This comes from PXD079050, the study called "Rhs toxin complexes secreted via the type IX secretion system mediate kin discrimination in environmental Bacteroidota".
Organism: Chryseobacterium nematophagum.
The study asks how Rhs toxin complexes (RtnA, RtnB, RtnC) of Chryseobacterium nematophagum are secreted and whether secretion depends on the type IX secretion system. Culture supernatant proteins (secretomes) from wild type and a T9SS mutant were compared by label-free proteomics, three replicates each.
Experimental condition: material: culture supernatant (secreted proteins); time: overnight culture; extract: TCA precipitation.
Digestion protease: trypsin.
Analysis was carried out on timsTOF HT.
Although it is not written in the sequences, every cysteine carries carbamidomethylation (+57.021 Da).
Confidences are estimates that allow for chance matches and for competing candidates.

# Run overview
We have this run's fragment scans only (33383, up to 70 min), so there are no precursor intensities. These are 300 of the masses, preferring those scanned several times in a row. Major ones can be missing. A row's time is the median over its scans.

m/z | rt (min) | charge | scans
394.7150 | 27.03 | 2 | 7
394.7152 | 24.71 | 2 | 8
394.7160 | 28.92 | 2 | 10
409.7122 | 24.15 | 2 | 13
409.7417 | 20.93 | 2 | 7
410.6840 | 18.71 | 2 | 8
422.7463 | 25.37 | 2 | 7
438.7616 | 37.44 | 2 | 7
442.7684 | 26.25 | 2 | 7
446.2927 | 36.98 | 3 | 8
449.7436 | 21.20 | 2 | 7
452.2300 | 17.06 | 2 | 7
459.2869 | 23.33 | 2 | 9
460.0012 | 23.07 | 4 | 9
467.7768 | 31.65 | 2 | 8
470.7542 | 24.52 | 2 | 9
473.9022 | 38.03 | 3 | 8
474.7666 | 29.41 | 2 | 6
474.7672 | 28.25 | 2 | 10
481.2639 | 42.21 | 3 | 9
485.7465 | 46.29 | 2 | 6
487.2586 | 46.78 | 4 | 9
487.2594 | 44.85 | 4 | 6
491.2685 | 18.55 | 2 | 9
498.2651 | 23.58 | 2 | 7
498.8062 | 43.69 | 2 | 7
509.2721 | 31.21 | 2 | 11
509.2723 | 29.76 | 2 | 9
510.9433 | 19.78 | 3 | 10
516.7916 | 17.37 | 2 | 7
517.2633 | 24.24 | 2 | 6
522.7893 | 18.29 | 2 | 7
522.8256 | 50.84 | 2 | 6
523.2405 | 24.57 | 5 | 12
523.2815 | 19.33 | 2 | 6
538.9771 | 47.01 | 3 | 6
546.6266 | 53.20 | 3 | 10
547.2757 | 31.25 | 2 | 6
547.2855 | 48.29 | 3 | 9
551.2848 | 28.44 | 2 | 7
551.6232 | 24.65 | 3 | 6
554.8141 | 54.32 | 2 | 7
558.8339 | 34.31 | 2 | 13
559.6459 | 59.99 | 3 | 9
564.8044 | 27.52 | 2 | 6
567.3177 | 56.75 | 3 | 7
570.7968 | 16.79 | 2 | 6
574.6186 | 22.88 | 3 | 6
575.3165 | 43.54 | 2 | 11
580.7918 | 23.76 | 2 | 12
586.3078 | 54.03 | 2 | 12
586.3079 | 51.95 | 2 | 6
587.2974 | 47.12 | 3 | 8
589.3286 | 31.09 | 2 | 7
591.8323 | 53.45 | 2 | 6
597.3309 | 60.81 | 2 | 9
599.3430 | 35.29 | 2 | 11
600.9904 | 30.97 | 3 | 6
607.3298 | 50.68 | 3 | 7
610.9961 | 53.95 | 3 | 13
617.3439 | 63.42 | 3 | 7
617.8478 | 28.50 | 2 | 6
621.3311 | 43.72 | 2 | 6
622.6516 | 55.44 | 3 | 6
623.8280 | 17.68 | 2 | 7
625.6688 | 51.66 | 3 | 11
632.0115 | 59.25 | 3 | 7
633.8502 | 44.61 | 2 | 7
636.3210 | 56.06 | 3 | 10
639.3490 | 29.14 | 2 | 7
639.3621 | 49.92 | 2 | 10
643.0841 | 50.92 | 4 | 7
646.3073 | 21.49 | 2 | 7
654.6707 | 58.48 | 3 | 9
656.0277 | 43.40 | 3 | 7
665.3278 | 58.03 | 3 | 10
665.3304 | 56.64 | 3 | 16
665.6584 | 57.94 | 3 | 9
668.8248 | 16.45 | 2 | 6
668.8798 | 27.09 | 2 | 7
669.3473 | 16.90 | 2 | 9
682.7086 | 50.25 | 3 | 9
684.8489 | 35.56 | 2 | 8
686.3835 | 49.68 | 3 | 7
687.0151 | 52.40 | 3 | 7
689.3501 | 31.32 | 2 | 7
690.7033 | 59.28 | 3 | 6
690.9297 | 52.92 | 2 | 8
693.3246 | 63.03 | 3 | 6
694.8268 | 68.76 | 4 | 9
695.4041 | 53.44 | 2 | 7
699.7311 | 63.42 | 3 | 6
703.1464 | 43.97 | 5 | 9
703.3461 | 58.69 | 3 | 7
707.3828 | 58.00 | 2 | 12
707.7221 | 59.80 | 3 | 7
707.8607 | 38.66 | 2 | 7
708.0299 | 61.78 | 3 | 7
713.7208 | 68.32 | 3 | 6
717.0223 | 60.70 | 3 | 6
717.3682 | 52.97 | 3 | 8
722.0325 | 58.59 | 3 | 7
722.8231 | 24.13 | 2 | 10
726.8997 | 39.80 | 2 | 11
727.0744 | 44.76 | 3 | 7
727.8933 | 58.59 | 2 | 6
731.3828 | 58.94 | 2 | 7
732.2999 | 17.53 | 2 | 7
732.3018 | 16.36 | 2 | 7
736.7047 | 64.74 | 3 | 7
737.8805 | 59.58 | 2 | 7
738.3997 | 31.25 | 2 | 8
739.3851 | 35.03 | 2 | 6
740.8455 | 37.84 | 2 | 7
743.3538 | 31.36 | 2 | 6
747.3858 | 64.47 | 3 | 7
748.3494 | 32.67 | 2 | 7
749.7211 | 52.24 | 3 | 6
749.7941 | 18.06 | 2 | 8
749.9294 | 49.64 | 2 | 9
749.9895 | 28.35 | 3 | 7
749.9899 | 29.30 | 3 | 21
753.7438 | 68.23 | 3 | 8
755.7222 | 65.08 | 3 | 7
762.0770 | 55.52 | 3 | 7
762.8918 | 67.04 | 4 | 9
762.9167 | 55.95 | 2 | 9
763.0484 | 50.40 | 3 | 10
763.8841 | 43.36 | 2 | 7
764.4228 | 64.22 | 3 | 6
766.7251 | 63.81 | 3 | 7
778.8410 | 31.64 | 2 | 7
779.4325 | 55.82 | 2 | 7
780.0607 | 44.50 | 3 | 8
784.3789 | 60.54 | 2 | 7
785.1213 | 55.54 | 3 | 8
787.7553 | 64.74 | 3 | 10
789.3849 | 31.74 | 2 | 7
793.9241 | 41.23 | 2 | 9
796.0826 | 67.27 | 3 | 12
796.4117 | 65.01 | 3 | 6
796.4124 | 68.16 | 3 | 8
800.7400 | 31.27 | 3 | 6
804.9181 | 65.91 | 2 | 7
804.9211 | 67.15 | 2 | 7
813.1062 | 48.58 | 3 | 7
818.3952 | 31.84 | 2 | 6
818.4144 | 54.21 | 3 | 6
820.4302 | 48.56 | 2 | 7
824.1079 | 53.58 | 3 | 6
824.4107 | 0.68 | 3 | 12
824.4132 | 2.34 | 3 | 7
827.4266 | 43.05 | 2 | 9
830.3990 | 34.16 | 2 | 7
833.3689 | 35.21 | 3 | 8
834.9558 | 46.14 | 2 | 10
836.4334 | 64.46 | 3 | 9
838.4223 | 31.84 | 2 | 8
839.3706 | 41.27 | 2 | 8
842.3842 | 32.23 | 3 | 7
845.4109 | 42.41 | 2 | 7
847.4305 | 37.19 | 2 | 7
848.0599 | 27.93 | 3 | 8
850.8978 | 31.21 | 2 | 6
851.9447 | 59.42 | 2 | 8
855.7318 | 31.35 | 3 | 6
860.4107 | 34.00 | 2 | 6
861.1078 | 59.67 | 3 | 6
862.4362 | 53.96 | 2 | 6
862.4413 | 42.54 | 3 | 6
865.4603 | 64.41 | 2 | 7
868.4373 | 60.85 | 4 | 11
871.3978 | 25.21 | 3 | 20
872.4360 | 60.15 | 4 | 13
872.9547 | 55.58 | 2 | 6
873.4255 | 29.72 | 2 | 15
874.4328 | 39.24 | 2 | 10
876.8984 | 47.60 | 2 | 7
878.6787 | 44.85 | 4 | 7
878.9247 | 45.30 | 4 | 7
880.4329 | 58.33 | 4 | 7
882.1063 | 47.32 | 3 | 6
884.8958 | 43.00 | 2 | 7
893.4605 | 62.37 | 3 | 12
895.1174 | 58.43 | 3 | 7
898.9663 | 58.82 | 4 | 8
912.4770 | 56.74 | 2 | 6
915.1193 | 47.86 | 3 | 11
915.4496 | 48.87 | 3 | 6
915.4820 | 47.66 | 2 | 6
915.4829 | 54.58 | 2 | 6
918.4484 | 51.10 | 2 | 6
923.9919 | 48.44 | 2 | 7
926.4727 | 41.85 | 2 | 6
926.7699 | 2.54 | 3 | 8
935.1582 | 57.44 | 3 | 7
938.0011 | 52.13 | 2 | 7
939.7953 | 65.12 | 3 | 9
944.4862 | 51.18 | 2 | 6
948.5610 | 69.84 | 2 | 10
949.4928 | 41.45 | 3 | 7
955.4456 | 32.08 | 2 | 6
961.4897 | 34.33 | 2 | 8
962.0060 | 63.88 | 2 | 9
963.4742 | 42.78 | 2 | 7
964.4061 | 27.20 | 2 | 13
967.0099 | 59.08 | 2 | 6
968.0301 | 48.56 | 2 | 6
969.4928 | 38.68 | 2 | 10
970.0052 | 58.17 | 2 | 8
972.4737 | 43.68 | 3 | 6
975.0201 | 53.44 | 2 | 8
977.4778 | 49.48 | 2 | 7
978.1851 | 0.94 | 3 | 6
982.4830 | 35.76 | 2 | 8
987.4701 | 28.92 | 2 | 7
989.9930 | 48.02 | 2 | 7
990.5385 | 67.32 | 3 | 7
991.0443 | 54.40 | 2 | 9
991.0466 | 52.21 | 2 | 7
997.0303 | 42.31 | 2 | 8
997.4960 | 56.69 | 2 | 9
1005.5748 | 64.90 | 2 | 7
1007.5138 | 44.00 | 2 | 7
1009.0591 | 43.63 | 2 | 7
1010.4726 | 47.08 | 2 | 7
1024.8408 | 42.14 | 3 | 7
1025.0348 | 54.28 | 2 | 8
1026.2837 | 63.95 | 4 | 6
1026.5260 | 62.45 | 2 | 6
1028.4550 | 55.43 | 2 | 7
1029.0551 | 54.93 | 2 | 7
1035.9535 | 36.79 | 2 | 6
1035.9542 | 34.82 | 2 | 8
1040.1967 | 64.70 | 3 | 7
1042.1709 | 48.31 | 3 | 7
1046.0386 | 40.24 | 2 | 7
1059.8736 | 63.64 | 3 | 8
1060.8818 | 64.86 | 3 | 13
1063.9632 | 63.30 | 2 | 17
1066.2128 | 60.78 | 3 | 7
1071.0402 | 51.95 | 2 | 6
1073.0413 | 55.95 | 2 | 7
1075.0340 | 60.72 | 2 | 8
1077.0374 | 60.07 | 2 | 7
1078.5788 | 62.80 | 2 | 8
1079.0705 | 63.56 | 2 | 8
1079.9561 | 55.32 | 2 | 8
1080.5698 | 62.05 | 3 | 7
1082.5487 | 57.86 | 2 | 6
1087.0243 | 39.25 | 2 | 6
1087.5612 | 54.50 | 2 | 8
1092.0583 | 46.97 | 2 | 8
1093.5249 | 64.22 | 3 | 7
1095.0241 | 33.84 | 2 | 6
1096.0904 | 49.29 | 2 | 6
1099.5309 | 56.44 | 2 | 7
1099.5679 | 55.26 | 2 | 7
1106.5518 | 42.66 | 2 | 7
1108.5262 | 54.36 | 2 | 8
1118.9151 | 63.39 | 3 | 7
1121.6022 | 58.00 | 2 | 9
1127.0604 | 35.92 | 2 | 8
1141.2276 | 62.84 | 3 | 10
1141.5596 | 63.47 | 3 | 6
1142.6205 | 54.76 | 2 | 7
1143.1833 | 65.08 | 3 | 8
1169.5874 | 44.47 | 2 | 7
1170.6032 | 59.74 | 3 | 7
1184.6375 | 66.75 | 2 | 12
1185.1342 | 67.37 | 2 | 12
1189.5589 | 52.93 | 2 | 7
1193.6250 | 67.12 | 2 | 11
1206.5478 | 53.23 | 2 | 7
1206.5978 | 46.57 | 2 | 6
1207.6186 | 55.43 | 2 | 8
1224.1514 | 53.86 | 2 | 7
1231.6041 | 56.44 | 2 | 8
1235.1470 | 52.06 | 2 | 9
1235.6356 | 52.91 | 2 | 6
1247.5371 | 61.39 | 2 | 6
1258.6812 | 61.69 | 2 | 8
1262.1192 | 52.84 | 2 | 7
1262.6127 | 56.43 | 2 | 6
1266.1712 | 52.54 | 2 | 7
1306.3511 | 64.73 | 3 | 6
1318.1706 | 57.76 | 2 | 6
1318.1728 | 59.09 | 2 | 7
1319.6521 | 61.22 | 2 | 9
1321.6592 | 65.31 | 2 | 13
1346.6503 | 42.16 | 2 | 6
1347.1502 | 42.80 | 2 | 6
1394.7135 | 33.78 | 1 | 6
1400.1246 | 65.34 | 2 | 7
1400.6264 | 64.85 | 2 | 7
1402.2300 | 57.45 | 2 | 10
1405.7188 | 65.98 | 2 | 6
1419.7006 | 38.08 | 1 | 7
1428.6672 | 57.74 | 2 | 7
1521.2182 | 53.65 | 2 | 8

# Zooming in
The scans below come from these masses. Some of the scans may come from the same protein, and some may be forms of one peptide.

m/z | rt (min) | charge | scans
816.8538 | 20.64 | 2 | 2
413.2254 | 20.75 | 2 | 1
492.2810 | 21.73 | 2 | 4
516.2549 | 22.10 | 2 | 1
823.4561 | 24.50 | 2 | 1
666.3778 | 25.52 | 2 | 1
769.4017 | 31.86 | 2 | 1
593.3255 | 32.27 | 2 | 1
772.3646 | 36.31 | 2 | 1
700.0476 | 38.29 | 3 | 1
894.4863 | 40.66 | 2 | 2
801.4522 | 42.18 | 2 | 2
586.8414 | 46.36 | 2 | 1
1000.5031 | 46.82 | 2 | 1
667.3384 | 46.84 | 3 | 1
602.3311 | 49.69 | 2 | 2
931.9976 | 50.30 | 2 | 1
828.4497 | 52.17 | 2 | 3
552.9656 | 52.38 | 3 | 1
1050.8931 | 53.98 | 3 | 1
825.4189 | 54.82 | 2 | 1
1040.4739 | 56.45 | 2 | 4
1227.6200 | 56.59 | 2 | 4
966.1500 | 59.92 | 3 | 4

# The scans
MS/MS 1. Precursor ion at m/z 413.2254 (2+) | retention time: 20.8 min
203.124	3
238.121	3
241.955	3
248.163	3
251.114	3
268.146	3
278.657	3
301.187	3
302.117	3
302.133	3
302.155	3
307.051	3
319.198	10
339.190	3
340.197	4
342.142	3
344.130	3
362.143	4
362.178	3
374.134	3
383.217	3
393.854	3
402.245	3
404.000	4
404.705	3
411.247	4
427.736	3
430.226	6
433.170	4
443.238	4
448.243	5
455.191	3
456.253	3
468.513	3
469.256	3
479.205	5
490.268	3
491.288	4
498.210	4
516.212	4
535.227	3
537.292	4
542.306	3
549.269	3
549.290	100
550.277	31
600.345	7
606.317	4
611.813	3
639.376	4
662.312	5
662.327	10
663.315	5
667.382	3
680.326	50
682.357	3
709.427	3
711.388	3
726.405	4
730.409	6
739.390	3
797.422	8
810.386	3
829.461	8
Ion assignments: y(5) (549.29); y(3) (319.20); y(4)-H2O (430.23); y(4) (448.24); precursor-NH3^2 (404.71); internal-ETA (302.13); y(3)-H2O (301.19)
Ranked matches: {"YITETAK": "40%"}

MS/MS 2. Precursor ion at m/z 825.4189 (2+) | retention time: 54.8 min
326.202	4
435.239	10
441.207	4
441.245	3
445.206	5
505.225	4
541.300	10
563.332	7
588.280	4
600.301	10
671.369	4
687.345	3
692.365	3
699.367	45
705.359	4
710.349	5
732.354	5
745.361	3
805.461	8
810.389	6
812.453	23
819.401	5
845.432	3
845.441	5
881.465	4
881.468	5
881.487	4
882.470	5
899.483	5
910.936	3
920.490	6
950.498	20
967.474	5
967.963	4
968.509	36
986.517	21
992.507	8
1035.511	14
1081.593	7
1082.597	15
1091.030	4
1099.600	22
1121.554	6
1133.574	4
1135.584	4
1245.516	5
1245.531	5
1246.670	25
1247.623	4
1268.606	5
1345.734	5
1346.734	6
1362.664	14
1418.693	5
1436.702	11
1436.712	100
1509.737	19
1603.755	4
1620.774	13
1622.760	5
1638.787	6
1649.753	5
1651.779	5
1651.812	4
Ion assignments: y(12) (1436.70); y(5)-H2O (600.30); y(8) (992.51); y(9) (1121.55); y(12)-H2O (1418.69); y(10) (1268.61); y(6) (732.35); y(12)-NH3^2 (710.35); y(4) (505.23); y(7) (845.43)
Ranked matches: {"NVPAFEFLNLENDK": "90%"}
Probably co-isolated: KENDLVISSIFVNPTQFNNVDDLEKYPR (4+, m/z 824.42): y(4) (563.33); b(6) (699.37); y(6) (805.46); b(7) (812.45); b(8) (899.48); b(9) (986.52); y(8) (1035.51); b(10) (1099.60); b(11) (1246.67); b(12) (1345.73); y(11) (1362.66); y(12) (1509.74)

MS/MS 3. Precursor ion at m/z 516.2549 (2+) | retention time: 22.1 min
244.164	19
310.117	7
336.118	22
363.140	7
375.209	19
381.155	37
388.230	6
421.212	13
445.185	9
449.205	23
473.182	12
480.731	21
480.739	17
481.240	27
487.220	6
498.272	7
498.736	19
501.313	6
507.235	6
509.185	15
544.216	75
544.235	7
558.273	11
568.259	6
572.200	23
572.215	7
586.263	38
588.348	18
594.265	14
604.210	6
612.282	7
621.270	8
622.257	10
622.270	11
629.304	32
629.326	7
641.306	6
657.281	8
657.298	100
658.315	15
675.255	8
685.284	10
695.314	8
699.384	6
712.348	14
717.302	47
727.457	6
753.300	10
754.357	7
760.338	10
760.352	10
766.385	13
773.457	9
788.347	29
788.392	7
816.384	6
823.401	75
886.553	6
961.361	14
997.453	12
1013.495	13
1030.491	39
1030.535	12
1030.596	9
Ion assignments: b(6) (657.30); b(5) (544.22); y(7) (823.40); b(4) (381.16); a(6) (629.30); b(7) (788.35); internal-GDYI (449.21); internal-GDY (336.12); y(8)^2 (480.73); y(2) (244.16); y(3) (375.21); y(6) (766.39); internal-HGDY (473.18); internal-HGD (310.12); b(4)-H2O (363.14)
Ranked matches: {"AHGDYIMPK": "99%"}

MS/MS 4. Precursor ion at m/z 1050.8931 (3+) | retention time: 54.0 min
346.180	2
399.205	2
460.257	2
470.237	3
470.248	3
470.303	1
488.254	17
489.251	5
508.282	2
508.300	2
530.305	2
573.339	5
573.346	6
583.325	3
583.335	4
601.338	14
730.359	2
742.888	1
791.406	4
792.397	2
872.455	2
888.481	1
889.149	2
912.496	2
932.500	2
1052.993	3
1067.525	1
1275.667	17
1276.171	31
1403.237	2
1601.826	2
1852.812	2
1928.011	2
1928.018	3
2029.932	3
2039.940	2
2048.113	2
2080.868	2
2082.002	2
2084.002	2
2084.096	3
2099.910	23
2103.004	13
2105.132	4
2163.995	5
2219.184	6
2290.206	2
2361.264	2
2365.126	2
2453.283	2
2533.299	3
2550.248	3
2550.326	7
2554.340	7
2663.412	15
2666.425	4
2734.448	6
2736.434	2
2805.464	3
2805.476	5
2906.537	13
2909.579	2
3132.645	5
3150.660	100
Ion assignments: precursor (3150.66); y(24)^2 M+1 (1276.17); b(5) (488.25); y(24)^2 (1275.67); y(25) (2663.41); b(6) (601.34); y(28) (2906.54); y(24) (2550.33); y(26) (2734.45); a(6) (573.35); y(21) (2219.18); y(27) (2805.48); y(20) (2105.13); y(7) (791.41); b(6)-H2O (583.33); b(5)-H2O (470.25); y(24)-NH3 (2533.30); b(19) (1928.02); b(21) (2084.10); y(23) (2453.28); b(3) (346.18); y(19) (2048.11); y(22) (2290.21); a(5) (460.26); b(4)-H2O (399.21); b(9) (932.50); y(4) (508.28); b(17)^2 (872.46); y(27)^2 (1403.24)
Ranked matches: {"MITAALPYANGPVHIGHLAGVYIPADVYAR": "99%"}

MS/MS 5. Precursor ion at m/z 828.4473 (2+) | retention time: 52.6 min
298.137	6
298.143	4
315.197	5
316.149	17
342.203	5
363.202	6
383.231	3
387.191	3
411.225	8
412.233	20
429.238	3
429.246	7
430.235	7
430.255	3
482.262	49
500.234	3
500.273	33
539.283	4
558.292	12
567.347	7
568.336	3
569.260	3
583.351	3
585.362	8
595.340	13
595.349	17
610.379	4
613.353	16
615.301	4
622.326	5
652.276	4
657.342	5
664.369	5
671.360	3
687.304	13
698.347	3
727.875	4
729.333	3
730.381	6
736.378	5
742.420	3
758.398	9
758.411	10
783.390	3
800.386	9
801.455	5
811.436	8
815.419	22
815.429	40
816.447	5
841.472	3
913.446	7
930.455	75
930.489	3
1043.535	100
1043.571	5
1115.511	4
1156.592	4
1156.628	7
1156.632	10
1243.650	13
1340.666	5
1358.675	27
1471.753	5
Ion assignments: y(10) (1043.54); y(9) (930.46); b(5)-H2O (482.26); y(8) (815.43); b(5) (500.27); y(13) (1358.68); b(6)-H2O (595.35); internal-IDS (316.15); b(6) (613.35); y(12) (1243.65); y(5) (558.29); y(7) (758.40); a(6) (585.36); y(11) (1156.63); y(4) (429.25); internal-IDS-H2O (298.14); internal-IID (342.20); y(12)^2 (622.33); y(13)-H2O (1340.67); y(14)^2 (736.38); y(3) (315.20); y(14) (1471.75); y(14)-NH3^2 (727.88); b(8) (841.47); y(6) (671.36)
Ranked matches: {"AIIDSIIDGSIENAPK": "99%"}

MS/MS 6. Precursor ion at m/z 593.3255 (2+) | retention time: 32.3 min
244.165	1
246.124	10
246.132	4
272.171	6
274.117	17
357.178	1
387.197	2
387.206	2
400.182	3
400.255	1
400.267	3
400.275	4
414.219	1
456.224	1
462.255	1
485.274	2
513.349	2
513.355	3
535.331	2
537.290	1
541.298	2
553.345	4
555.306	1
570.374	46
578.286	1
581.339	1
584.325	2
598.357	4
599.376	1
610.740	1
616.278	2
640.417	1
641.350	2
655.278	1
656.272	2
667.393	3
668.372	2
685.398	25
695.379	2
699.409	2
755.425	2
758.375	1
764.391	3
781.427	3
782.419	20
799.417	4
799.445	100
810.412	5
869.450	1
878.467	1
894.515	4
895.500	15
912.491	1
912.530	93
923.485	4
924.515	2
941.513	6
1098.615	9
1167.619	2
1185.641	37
Ion assignments: y(7) (799.45); y(8) (912.53); y(5) (570.37); precursor (1185.64); y(6) (685.40); y(7)-NH3 (782.42); b(2) (274.12); y(8)-NH3 (895.50); a(2) (246.12); y(9) (1098.62); y(2) (272.17); y(8)-H2O (894.52); y(5)-NH3 (553.35); y(3) (400.27); internal-LNDG (400.18); y(6)-H2O (667.39); y(7)-H2O (781.43); y(9)-NH3^2 (541.30); b(3) (387.21); b(5) (616.28); y(4) (513.35); precursor-H2O^2 (584.33); y(6)-NH3 (668.37); b(6)-NH3 (656.27); b(6)-H2O (655.28); internal-WLN (414.22)
Ranked matches: {"SWLNDGLKPR": "99%"}
Probably co-isolated: GALDKINLDPK (2+, m/z 592.34): y(2) (244.17); b(4) (357.18); b(5) (485.27); b(6) (598.36); y(6) (699.41)

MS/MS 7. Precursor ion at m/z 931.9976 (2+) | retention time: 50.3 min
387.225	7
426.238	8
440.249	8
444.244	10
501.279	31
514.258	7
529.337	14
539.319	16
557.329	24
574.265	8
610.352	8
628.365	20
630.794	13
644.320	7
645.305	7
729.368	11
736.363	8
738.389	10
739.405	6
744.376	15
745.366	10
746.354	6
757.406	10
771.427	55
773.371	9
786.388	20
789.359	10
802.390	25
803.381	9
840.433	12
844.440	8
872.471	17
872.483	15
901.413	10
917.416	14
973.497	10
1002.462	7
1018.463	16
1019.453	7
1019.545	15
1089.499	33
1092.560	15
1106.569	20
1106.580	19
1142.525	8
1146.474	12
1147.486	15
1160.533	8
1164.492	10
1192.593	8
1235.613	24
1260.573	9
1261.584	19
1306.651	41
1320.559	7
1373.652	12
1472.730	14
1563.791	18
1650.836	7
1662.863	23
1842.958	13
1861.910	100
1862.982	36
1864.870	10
Ion assignments: y(7) (771.43); y(12) (1306.65); precursor (1862.98); y(11) (1235.61); b(6) (557.33); y(16) (1662.86); y(10) (1106.57); b(7) (628.37); y(15) (1563.79); y(8) (872.47); b(6)-H2O (539.32); y(9) (1019.55); b(11) (1092.56); a(6) (529.34); b(5) (444.24); b(10)-H2O (973.50); b(8) (757.41); b(5)-H2O (426.24); b(9) (844.44); b(7)-H2O (610.35); b(4) (387.23); b(8)-H2O (739.41)
Ranked matches: {"TVVSGIAESFTPEEVIGK": "99%"}
Probably co-isolated: NMVTGAAQMDGAILVCAATDGPM[Oxidation]PQTR (3+, m/z 931.44): y(4) (501.28); b(6) (574.27); b(7) (645.31); y(6) (745.37); y(7) (802.39); y(8) (917.42); y(9) (1018.46); y(10) (1089.50); b(12) (1147.49); y(11) (1160.53); b(13) (1260.57); y(12) (1320.56); b(14) (1373.65); b(15) (1472.73)

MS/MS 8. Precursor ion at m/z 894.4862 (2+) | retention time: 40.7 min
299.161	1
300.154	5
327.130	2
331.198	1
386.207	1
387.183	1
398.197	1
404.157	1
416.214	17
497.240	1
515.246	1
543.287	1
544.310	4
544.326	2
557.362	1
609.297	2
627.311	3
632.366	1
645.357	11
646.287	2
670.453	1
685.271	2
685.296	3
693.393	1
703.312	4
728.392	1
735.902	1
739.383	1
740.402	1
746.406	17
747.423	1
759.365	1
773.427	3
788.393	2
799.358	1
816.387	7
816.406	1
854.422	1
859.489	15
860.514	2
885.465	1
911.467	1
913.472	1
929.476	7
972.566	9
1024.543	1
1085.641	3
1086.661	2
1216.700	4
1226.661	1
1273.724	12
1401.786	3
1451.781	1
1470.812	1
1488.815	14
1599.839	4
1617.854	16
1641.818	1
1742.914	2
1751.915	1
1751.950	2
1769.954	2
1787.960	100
Ion assignments: precursor (1787.96); y(4) (416.21); y(7) (746.41); y(15) (1617.85); y(8) (859.49); y(14) (1488.82); y(12) (1273.72); y(6) (645.36); y(9) (972.57); b(9) (929.48); b(8) (816.39); b(3) (300.15); y(15)-H2O (1599.84); b(7) (703.31); y(5) (544.31); y(11) (1216.70); b(7)-H2O (685.30); y(13) (1401.79); a(8) (788.39); y(7)-H2O (728.39); b(10)-H2O (1024.54); internal-TTK (331.20); y(14)-H2O^2 (735.90); internal-SQGM (404.16); b(9)-H2O (911.47); b(4) (387.18); y(14)-H2O (1470.81); precursor-H2O^2 (885.47); b(5) (515.25); b(8)-NH3 (799.36); b(14)-H2O (1451.78); b(5)-H2O (497.24); b(12)-H2O (1226.66)
Ranked matches: {"GIESQGMLLLTTKPDGK": "99%"}

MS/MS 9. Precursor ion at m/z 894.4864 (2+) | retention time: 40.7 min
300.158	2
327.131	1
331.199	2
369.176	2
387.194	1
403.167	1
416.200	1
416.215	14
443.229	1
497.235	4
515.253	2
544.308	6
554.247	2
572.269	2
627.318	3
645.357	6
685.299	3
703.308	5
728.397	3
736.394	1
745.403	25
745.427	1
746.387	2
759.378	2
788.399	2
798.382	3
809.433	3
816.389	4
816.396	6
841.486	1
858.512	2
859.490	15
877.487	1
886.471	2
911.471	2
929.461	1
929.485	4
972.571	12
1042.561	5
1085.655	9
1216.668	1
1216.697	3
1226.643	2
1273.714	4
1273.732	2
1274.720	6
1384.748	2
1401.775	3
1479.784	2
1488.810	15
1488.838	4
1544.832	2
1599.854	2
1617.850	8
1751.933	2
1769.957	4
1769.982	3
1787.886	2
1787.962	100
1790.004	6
The same precursor as scan 8 and at about the same time. The peaks in common include that scan's y(6), y(8), y(9), y(11), y(12), y(13), y(14) and y(15).
Ion assignments: precursor (1787.96); y(14) (1488.81); y(8) (859.49); y(4) (416.22); y(9) (972.57); y(10) (1085.66); y(15) (1617.85); y(6) (645.36); y(5) (544.31); y(12) M+1 (1274.72); b(7) (703.31); b(10) (1042.56); b(8) (816.39); y(12) (1273.71); b(5)-H2O (497.24); b(9) (929.49); b(7)-H2O (685.30); y(7)-H2O (728.40); y(13) (1401.78); y(15)^2 (809.43); b(8)-H2O (798.38); y(11) (1216.70); b(4)-H2O (369.18); b(6) (572.27); y(13)-NH3 (1384.75); internal-TTK (331.20); y(15)-H2O (1599.85); a(8) (788.40); b(3) (300.16); b(9)-H2O (911.47); b(12)-H2O (1226.64); y(14)-NH3^2 (736.39); y(8)-H2O (841.49)
Ranked matches: {"GIESQGMLLLTTKPDGK": "99%"}

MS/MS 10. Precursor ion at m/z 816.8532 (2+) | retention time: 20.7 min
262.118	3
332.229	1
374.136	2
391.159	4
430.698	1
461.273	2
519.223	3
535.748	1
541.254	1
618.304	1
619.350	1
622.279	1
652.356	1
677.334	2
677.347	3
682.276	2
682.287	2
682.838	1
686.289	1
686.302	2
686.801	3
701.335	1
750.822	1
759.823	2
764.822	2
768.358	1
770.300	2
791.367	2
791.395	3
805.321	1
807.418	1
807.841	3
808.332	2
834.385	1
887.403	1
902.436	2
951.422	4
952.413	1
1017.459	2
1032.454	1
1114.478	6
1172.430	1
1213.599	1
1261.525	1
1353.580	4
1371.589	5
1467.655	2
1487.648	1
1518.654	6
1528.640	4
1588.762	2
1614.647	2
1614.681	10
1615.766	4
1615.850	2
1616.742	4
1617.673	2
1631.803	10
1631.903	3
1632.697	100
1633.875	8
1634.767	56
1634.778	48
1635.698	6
Ion assignments: precursor (1632.70); y(9) (1114.48); y(12) (1518.65); y(11) (1371.59); y(8) (951.42); y(11)-H2O (1353.58); b(3) (391.16); b(4) (519.22); precursor-H2O^2 (807.84); y(11)^2 M+1 (686.80); y(7) (791.40); y(6) (677.35); b(2) (262.12); y(11)^2 (686.30); y(12)^2 (759.82); b(3)-NH3 (374.14); precursor-NH3^2 (808.33); y(4) (461.27); b(5) (682.29); b(9) (1172.43); y(12)-H2O^2 (750.82); y(3) (332.23)
Ranked matches: {"NFEQYCNTDEGKK": "99%"}

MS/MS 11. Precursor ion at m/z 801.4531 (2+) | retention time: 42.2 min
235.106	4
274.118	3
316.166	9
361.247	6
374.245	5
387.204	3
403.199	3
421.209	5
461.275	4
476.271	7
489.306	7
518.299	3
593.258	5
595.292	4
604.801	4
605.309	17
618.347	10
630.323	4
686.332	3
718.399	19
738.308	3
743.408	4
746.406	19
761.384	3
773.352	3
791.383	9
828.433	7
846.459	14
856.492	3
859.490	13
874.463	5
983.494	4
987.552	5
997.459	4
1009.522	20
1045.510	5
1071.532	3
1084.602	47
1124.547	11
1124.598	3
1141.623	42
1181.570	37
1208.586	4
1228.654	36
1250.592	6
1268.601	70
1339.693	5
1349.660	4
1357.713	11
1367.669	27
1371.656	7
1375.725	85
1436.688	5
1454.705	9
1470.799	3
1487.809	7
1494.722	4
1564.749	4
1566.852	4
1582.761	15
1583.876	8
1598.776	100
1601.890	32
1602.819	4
Ion assignments: y(12) (1375.73); y(9) (1084.60); y(10) (1141.62); y(11) (1228.65); precursor (1601.89); y(6) (746.41); y(7) (859.49); y(12)-H2O (1357.71); y(5) (618.35); y(4) (489.31); y(3) (361.25); b(3) (374.25); y(8) (987.55); b(4) (461.28); b(7) (743.41); y(10)-NH3 (1124.60); b(5) (518.30); y(13)-H2O (1470.80); b(8) (856.49)
Ranked matches: {"LIFSGPQLQEQTIK": "99%"}

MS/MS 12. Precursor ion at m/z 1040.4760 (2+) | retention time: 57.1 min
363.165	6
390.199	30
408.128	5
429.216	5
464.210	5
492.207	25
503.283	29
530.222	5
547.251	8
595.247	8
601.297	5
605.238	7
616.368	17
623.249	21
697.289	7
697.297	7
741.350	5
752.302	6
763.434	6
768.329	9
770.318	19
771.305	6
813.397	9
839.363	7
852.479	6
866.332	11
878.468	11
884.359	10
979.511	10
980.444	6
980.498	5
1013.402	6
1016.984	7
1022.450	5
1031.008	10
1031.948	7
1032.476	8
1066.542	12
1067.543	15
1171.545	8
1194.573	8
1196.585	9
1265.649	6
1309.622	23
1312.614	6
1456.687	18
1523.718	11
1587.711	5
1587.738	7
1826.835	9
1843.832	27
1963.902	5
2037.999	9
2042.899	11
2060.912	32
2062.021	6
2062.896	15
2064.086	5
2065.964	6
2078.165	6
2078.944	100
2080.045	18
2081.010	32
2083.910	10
Ion assignments: no ion series assigned
Ranked matches: none found
Part of the spectrum fits: SFQEMFNESTDFIINEK (2+, m/z 1039.97): b(3) (363.17); y(3) (390.20); b(4) (492.21); y(4) (503.28); y(5) (616.37); b(5) (623.25); y(6) (763.43); b(6) (770.32); b(7) (884.36); y(8) (979.51); b(8) (1013.40); y(9) (1066.54); y(11) (1309.62); y(12) (1456.69); y(13) (1587.74)

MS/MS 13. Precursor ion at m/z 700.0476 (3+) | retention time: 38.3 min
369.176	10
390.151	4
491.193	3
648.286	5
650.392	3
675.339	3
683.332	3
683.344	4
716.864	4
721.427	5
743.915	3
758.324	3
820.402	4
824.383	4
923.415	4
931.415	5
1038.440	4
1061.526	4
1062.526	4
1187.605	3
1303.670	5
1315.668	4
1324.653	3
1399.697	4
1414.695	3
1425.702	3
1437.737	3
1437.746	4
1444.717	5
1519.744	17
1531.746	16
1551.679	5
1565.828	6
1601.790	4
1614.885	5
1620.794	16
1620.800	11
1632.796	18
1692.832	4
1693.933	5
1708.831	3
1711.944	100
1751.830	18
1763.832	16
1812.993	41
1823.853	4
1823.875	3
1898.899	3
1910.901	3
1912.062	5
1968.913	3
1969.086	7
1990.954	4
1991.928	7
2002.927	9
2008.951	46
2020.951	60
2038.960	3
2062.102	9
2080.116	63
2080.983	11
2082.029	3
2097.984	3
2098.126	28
Ion assignments: y(14) (1711.94); y(15) (1812.99); precursor (2098.13); b(4)-H2O (369.18); y(17) (1969.09); y(14)-H2O (1693.93); y(16) (1912.06); y(13) (1614.89); b(15)-H2O (1692.83); y(12)^2 (743.92)
Ranked matches: {"EGVTPQDIVDKYHEVIKK": "90%"}

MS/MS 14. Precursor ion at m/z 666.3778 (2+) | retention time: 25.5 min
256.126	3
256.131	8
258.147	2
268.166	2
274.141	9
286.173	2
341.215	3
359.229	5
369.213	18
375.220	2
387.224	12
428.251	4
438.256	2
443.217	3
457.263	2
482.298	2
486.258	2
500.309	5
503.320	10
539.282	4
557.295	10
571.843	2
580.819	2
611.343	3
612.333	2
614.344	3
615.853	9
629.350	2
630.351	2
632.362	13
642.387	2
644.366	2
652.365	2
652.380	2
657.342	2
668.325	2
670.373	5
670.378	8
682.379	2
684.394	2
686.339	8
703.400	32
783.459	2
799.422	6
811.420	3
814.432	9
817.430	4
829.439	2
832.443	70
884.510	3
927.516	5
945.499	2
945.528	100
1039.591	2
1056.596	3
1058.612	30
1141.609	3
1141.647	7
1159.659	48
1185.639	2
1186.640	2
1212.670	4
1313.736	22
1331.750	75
Ion assignments: y(8) (945.53); precursor (1331.75); y(7) (832.44); y(10) (1159.66); y(6) (703.40); y(9) (1058.61); b(4)-H2O (369.21); y(5) (632.36); b(4) (387.22); y(4) (503.32); b(3) (274.14); y(7)-H2O (814.43); y(11)^2 (615.85); b(3)-H2O (256.13); y(10)-H2O (1141.65); y(8)-H2O (927.52); b(5) (500.31); a(4) (359.23); internal-AEKV (428.25); internal-IEAE (443.22); b(8)-H2O (811.42); b(10) (1056.60); b(6)-H2O (611.34); b(5)-H2O (482.30); b(11) M+1 (1186.64); b(8) (829.44); b(6) (629.35); internal-EKVE (486.26); y(2)-H2O (258.15); internal-TIIE (457.26); y(3) (375.22); b(7)-H2O (682.38); b(11) (1185.64)
Ranked matches: {"TATIIEAEKVEK": "99%"}

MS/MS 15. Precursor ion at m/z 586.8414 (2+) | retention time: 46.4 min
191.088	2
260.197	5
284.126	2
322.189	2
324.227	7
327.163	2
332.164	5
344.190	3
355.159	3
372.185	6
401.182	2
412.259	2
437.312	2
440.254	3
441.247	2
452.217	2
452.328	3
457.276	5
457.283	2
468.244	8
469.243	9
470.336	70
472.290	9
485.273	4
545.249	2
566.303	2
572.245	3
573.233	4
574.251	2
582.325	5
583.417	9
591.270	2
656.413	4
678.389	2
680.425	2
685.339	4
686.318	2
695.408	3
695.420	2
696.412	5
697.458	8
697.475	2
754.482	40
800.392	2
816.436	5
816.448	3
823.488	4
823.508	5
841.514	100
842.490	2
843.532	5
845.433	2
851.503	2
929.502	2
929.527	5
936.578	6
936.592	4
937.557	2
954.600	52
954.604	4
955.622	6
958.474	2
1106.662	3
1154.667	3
Ion assignments: y(8) (841.51); y(4) (470.34); y(9) (954.60); y(7) (754.48); y(5) (583.42); y(6) (697.46); internal-IPI (324.23); internal-LSGN (372.19); y(2) (260.20); y(8)-H2O (823.51); b(3) (332.16); b(6)-NH3 (573.23); b(7)-H2O (685.34); y(9)-H2O (936.59); b(6)-H2O (572.25); b(7)-NH3 (686.32); b(8) (800.39); internal-IPIL (437.31); y(6)-NH3 (680.43); y(8)-H2O^2 (412.26); b(4)-H2O (401.18)
Ranked matches: {"SMLSGNIPILK": "99%"}

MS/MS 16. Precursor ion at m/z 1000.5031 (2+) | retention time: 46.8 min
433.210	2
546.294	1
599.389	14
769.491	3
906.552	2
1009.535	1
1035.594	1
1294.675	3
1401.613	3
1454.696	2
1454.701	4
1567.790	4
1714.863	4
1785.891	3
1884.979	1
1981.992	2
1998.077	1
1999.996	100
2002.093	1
Ion assignments: precursor (2000.00); y(5) (599.39); y(15) (1714.86); y(13) (1454.70); y(14) (1567.79); y(7) (769.49); y(16) (1785.89); b(13) (1401.61); y(12) (1294.68); b(4) (433.21); y(8) (906.55); y(17) (1884.98); b(5) (546.29); y(9) (1035.59)
Ranked matches: {"DVAFICGSDEHGIPITIR": "99%"}

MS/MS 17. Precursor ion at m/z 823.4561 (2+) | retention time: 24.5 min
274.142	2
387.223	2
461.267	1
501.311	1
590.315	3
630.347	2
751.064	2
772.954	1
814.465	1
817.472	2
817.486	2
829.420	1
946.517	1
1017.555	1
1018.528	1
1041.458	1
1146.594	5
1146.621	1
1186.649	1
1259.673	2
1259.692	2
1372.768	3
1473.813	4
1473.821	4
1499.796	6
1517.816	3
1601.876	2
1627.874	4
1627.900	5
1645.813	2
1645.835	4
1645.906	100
Relative to scan 14, the neutral mass is about 314.16 Da heavier. Shared peaks include scan 14's b(3), b(4) and b(8). Shifted by that mass: that scan's b(11) to 1499.80 (b(14) here), y(4) to 817.47 (y(7) here), y(5) to 946.52 (y(8) here), y(6) to 1017.56 (y(9) here), y(7) to 1146.59 (y(10) here).
Ion assignments: precursor (1645.91); b(14) (1499.80); y(10) (1146.59); y(13) (1473.81); y(5) (590.32); y(12) (1372.77); y(11) (1259.69); b(4) (387.22); y(11)^2 (630.35); b(3) (274.14); y(7) (817.47); y(4) (461.27); y(8) (946.52); y(9) (1017.56); b(8) (829.42)
Ranked matches: {"TATIIEAEKVEKADK": "99%"}

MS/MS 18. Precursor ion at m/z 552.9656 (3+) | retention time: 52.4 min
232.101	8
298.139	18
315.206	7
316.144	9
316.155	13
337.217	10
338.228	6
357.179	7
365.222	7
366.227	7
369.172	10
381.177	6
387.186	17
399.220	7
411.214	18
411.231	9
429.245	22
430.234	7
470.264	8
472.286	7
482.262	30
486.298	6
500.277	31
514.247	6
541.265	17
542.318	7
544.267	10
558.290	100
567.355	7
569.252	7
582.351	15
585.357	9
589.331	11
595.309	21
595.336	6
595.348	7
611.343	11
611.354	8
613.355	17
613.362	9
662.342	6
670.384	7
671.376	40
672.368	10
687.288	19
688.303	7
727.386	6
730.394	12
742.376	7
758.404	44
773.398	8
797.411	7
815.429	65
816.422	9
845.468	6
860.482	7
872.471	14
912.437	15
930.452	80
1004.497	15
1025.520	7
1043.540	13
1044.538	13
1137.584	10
Ion assignments: y(5) (558.29); y(9) (930.45); y(8) (815.43); y(7) (758.40); y(6) (671.38); b(5) (500.28); b(5)-H2O (482.26); y(4) (429.25); b(6) (613.36); y(5)-NH3 (541.27); internal-GSIE (387.19); y(9)-H2O (912.44); y(10) M+1 (1044.54); y(10) (1043.54); y(10)-H2O (1025.52); b(6)-H2O (595.35); y(3) (315.21); y(8)-H2O (797.41); internal-IEN (357.18); y(14)-H2O^2 (727.39)
Ranked matches: {"AIIDSIIDGSIENAPK via the M+1 peak": "99%"}

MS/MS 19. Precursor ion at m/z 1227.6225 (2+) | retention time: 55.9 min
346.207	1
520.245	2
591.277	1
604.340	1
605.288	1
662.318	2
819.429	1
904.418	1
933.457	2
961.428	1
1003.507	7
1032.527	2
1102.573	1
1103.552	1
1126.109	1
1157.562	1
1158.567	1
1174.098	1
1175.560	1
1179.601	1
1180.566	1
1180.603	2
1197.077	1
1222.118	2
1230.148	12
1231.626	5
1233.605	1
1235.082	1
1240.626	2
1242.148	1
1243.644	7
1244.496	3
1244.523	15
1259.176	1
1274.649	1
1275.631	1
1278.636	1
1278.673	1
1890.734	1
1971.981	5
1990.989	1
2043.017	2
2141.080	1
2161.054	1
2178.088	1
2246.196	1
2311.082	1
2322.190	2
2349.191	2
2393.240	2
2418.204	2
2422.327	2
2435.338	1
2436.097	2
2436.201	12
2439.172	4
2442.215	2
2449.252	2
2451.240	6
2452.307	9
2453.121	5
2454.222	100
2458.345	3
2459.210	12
Ion assignments: no ion series assigned
Ranked matches: none found
Part of the spectrum fits: DAAYVAAQNGTIVFVNTLDGSAAGK (2+, m/z 1227.12): y(4) (346.21); b(6) (591.28); y(7) (605.29); b(7) (662.32); b(9) (904.42); y(10) (933.46); y(11) (1032.53); y(12) (1179.60); y(13) (1278.67)

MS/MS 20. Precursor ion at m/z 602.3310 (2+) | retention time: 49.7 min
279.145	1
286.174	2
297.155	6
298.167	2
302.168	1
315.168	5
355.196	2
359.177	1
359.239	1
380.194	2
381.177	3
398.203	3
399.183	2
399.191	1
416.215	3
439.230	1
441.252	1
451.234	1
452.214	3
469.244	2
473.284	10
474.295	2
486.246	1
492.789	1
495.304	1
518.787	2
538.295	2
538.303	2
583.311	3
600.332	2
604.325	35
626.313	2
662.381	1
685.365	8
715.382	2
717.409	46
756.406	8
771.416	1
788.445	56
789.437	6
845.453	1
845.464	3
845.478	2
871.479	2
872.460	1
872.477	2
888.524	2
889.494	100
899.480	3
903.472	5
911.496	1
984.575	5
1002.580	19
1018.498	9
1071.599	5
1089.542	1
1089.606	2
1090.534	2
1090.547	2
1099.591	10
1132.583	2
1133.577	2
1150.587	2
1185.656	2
Ion assignments: y(8) (889.49); y(7) (788.45); y(6) (717.41); y(5) (604.33); y(9) (1002.58); y(4) (473.28); b(3)-H2O (297.16); y(9)-H2O (984.58); y(10)-H2O (1071.60); b(3) (315.17); b(4)-H2O (398.20); b(6)-NH3 (583.31); b(4) (416.22); b(5)-H2O (469.24); y(8)-H2O M+1 (872.48); y(8)-H2O (871.48); y(10) (1089.61); b(6) (600.33); y(3) (359.24); b(4)-NH3 (399.19); y(7)-NH3 (771.42); internal-LMN (359.18); y(9)-H2O^2 (492.79); y(8)-NH3 (872.46)
Ranked matches: {"NSLTALMNLAR": "99%"}

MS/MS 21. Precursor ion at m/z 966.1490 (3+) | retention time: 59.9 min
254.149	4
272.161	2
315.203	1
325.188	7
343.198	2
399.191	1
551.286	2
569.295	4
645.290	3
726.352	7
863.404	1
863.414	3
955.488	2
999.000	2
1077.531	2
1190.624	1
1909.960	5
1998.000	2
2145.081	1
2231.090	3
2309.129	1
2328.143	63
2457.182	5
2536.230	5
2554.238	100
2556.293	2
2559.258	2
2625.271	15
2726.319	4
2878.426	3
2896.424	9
Ion assignments: y(23) (2554.24); y(21) (2328.14); y(24) (2625.27); precursor (2896.42); b(4)-H2O (325.19); y(6) (726.35); y(22) (2457.18); y(17) (1909.96); y(23)-H2O (2536.23); b(6) (569.30); y(25) (2726.32); b(3)-H2O (254.15); internal-PEPSFS (645.29); y(20) (2231.09); b(3) (272.16); b(4) (343.20); b(6)-H2O (551.29); y(18)^2 (999.00); y(17)^2 (955.49); internal-TAPE (399.19); y(7) (863.40); y(10) (1190.62); a(4) (315.20)
Ranked matches: {"GITAPEPSFSPAFGEAFLTLHPTMYSK": "90%"}

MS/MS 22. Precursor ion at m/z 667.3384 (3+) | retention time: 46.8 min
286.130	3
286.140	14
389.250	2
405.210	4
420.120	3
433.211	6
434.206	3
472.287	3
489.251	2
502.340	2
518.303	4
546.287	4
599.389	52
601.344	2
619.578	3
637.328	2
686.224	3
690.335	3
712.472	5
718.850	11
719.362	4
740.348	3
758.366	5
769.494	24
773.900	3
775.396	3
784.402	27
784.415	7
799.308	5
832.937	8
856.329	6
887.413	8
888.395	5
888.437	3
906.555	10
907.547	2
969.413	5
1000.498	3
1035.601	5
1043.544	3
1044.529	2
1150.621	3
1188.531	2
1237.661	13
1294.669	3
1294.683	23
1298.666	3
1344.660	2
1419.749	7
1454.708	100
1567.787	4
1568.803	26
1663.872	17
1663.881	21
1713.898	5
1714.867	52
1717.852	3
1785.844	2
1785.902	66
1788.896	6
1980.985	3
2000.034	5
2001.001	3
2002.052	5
Same neutral mass as scan 16, in a different charge state and at about the same time. The peaks in common include that scan's y(7), y(8), y(9), y(12), y(13), y(14), y(15) and y(16).
Ion assignments: y(13) (1454.71); y(16) (1785.90); y(5) (599.39); y(15) (1714.87); y(14)^2 (784.40); y(7) (769.49); b(3) (286.14); y(11) (1237.66); y(13)-H2O^2 (718.85); y(8) (906.56); b(4) (433.21); y(9) (1035.60); y(6) (712.47); y(14) (1567.79); y(9)^2 (518.30); b(5) (546.29); y(10) (1150.62); precursor^2 (1000.50); y(12) (1294.67); internal-CGSD (420.12); y(14)-H2O^2 (775.40); y(3) (389.25); y(4) (502.34)
Ranked matches: {"DVAFICGSDEHGIPITIR": "99%"}

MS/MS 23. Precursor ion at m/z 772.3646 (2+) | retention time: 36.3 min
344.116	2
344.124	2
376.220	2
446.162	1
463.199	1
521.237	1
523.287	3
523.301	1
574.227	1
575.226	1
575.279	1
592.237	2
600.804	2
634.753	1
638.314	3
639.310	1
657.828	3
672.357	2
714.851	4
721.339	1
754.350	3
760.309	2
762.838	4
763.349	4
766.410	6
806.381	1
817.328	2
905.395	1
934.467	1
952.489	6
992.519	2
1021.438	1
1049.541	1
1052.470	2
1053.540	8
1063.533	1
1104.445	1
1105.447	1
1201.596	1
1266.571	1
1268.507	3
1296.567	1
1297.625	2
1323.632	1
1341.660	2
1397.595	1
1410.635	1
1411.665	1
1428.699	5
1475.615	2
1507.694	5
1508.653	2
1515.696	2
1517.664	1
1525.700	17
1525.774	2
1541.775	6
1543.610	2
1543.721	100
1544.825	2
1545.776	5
Ion assignments: precursor (1543.72); y(8) (1053.54); y(6) (766.41); y(7) (952.49); y(11) (1428.70); y(11)^2 (714.85); y(5) (638.31); y(4) (523.29); y(10)^2 (657.83); y(10)-NH3 (1297.63); y(3) (376.22); b(6)-H2O (760.31); b(3) (344.12); y(9)^2 (600.80); b(5) (592.24); b(10) (1296.57); b(8) (1021.44); b(5)-H2O (574.23); y(11)-NH3 (1411.67)
Ranked matches: {"DNNFTWKDFQTK": "99%"}

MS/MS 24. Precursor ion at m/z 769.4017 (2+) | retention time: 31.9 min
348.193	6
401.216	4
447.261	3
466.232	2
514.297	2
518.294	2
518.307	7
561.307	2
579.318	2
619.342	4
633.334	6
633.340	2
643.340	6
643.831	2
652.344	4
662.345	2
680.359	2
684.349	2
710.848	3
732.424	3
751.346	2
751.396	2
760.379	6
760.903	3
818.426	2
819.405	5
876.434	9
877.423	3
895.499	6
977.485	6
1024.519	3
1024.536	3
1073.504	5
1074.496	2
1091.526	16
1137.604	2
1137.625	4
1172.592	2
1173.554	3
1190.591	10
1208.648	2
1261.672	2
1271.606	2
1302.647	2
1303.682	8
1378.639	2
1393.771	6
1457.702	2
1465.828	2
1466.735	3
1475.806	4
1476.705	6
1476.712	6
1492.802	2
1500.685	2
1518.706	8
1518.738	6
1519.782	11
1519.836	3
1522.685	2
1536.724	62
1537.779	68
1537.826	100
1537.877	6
Ion assignments: precursor (1537.78); y(10) (1091.53); y(11) (1190.59); y(8) (876.43); y(12) (1303.68); y(5) (518.31); y(12)-H2O^2 (643.34); precursor-H2O^2 (760.38); y(6) (633.33); b(3) (348.19); y(9) (977.49); y(10)-H2O (1073.50); y(7) (819.41); y(12)^2 (652.34); b(4) (447.26); y(11)-NH3 (1173.55); y(13) (1466.74); y(11)-H2O (1172.59); y(10)-NH3 (1074.50); b(6) (662.35); y(12)-NH3^2 (643.83); b(5) (561.31)
Ranked matches: {"AYLVNTGWN[Deamidated]GTGKR": "90%"}

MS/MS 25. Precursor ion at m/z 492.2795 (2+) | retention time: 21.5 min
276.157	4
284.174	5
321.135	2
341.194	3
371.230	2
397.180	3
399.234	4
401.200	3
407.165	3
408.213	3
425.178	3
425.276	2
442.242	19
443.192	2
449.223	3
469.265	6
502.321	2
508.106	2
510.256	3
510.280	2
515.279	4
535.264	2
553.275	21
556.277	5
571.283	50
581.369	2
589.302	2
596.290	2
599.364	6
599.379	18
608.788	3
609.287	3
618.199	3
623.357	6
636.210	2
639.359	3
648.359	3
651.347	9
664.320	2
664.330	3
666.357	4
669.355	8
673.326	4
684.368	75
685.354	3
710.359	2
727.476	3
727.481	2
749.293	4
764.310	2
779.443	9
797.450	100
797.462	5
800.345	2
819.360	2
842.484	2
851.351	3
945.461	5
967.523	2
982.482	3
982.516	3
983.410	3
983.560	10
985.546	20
Ion assignments: y(7) (797.45); y(6) (684.37); y(5) (571.28); y(5)-H2O (553.28); y(4) (442.24); precursor (983.56); y(7)-H2O (779.44); y(2) (284.17); y(6)-H2O (666.36); y(7)^2 (399.23); y(3) (341.19); internal-ETGH (425.18)
Ranked matches: {"SVLIETGHK": "99%"}

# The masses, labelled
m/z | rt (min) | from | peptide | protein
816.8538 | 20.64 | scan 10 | NFEQYCNTDEGKK | pckA
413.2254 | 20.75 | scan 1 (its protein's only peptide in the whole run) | YITETAK (only a guess) | MFS transporter (A0A3M7LBT3), if the peptide is right (rests on one peptide)
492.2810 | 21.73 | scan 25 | SVLIETGHK | metG
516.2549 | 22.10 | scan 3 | AHGDYIMPK | metG
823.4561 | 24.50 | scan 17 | TATIIEAEKVEKADK | metG
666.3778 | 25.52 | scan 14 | TATIIEAEKVEK | metG
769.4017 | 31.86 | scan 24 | AYLVNTGWN[Deamidated]GTGKR | pckA
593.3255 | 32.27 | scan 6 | SWLNDGLKPR | metG
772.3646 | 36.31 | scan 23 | DNNFTWKDFQTK | metG
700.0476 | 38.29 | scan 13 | EGVTPQDIVDKYHEVIKK | metG
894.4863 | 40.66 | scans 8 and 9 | GIESQGMLLLTTKPDGK | metG
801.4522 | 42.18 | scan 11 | LIFSGPQLQEQTIK | pckA
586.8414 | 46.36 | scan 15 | SMLSGNIPILK | metG
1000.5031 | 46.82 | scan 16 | DVAFICGSDEHGIPITIR | metG
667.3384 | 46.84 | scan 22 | DVAFICGSDEHGIPITIR | metG
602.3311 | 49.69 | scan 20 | NSLTALMNLAR | metG
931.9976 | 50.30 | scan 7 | TVVSGIAESFTPEEVIGK | metG
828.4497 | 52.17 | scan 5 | AIIDSIIDGSIENAPK | pckA
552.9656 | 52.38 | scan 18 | AIIDSIIDGSIENAPK via the M+1 peak | pckA
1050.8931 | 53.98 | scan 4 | MITAALPYANGPVHIGHLAGVYIPADVYAR | metG
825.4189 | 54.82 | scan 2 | NVPAFEFLNLENDK | metG
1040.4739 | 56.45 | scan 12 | unknown | -
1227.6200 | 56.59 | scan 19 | unknown | -
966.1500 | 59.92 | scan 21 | GITAPEPSFSPAFGEAFLTLHPTMYSK | pckA

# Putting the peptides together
- Scans 2, 3, 4, 6, 7, 8, 9, 13, 14, 15, 16, 17, 20, 22, 23 and 25: 14 peptides of Methionine--tRNA ligase (metG, A0A3M7LAG3). These scans cover residues 6-35, 43-60, 64-81, 174-184, 222-231, 311-333, 371-382, 441-451, 520-528, 584-598, 612-629 and 644-660 of its 678 residues.
- Scans 5, 10, 11, 18, 21 and 24: 5 peptides of Phosphoenolpyruvate carboxykinase (ATP) (pckA, A0A3M7LHN1). These scans cover residues 390-416, 429-442, 450-465 and 513-539 of its 539 residues.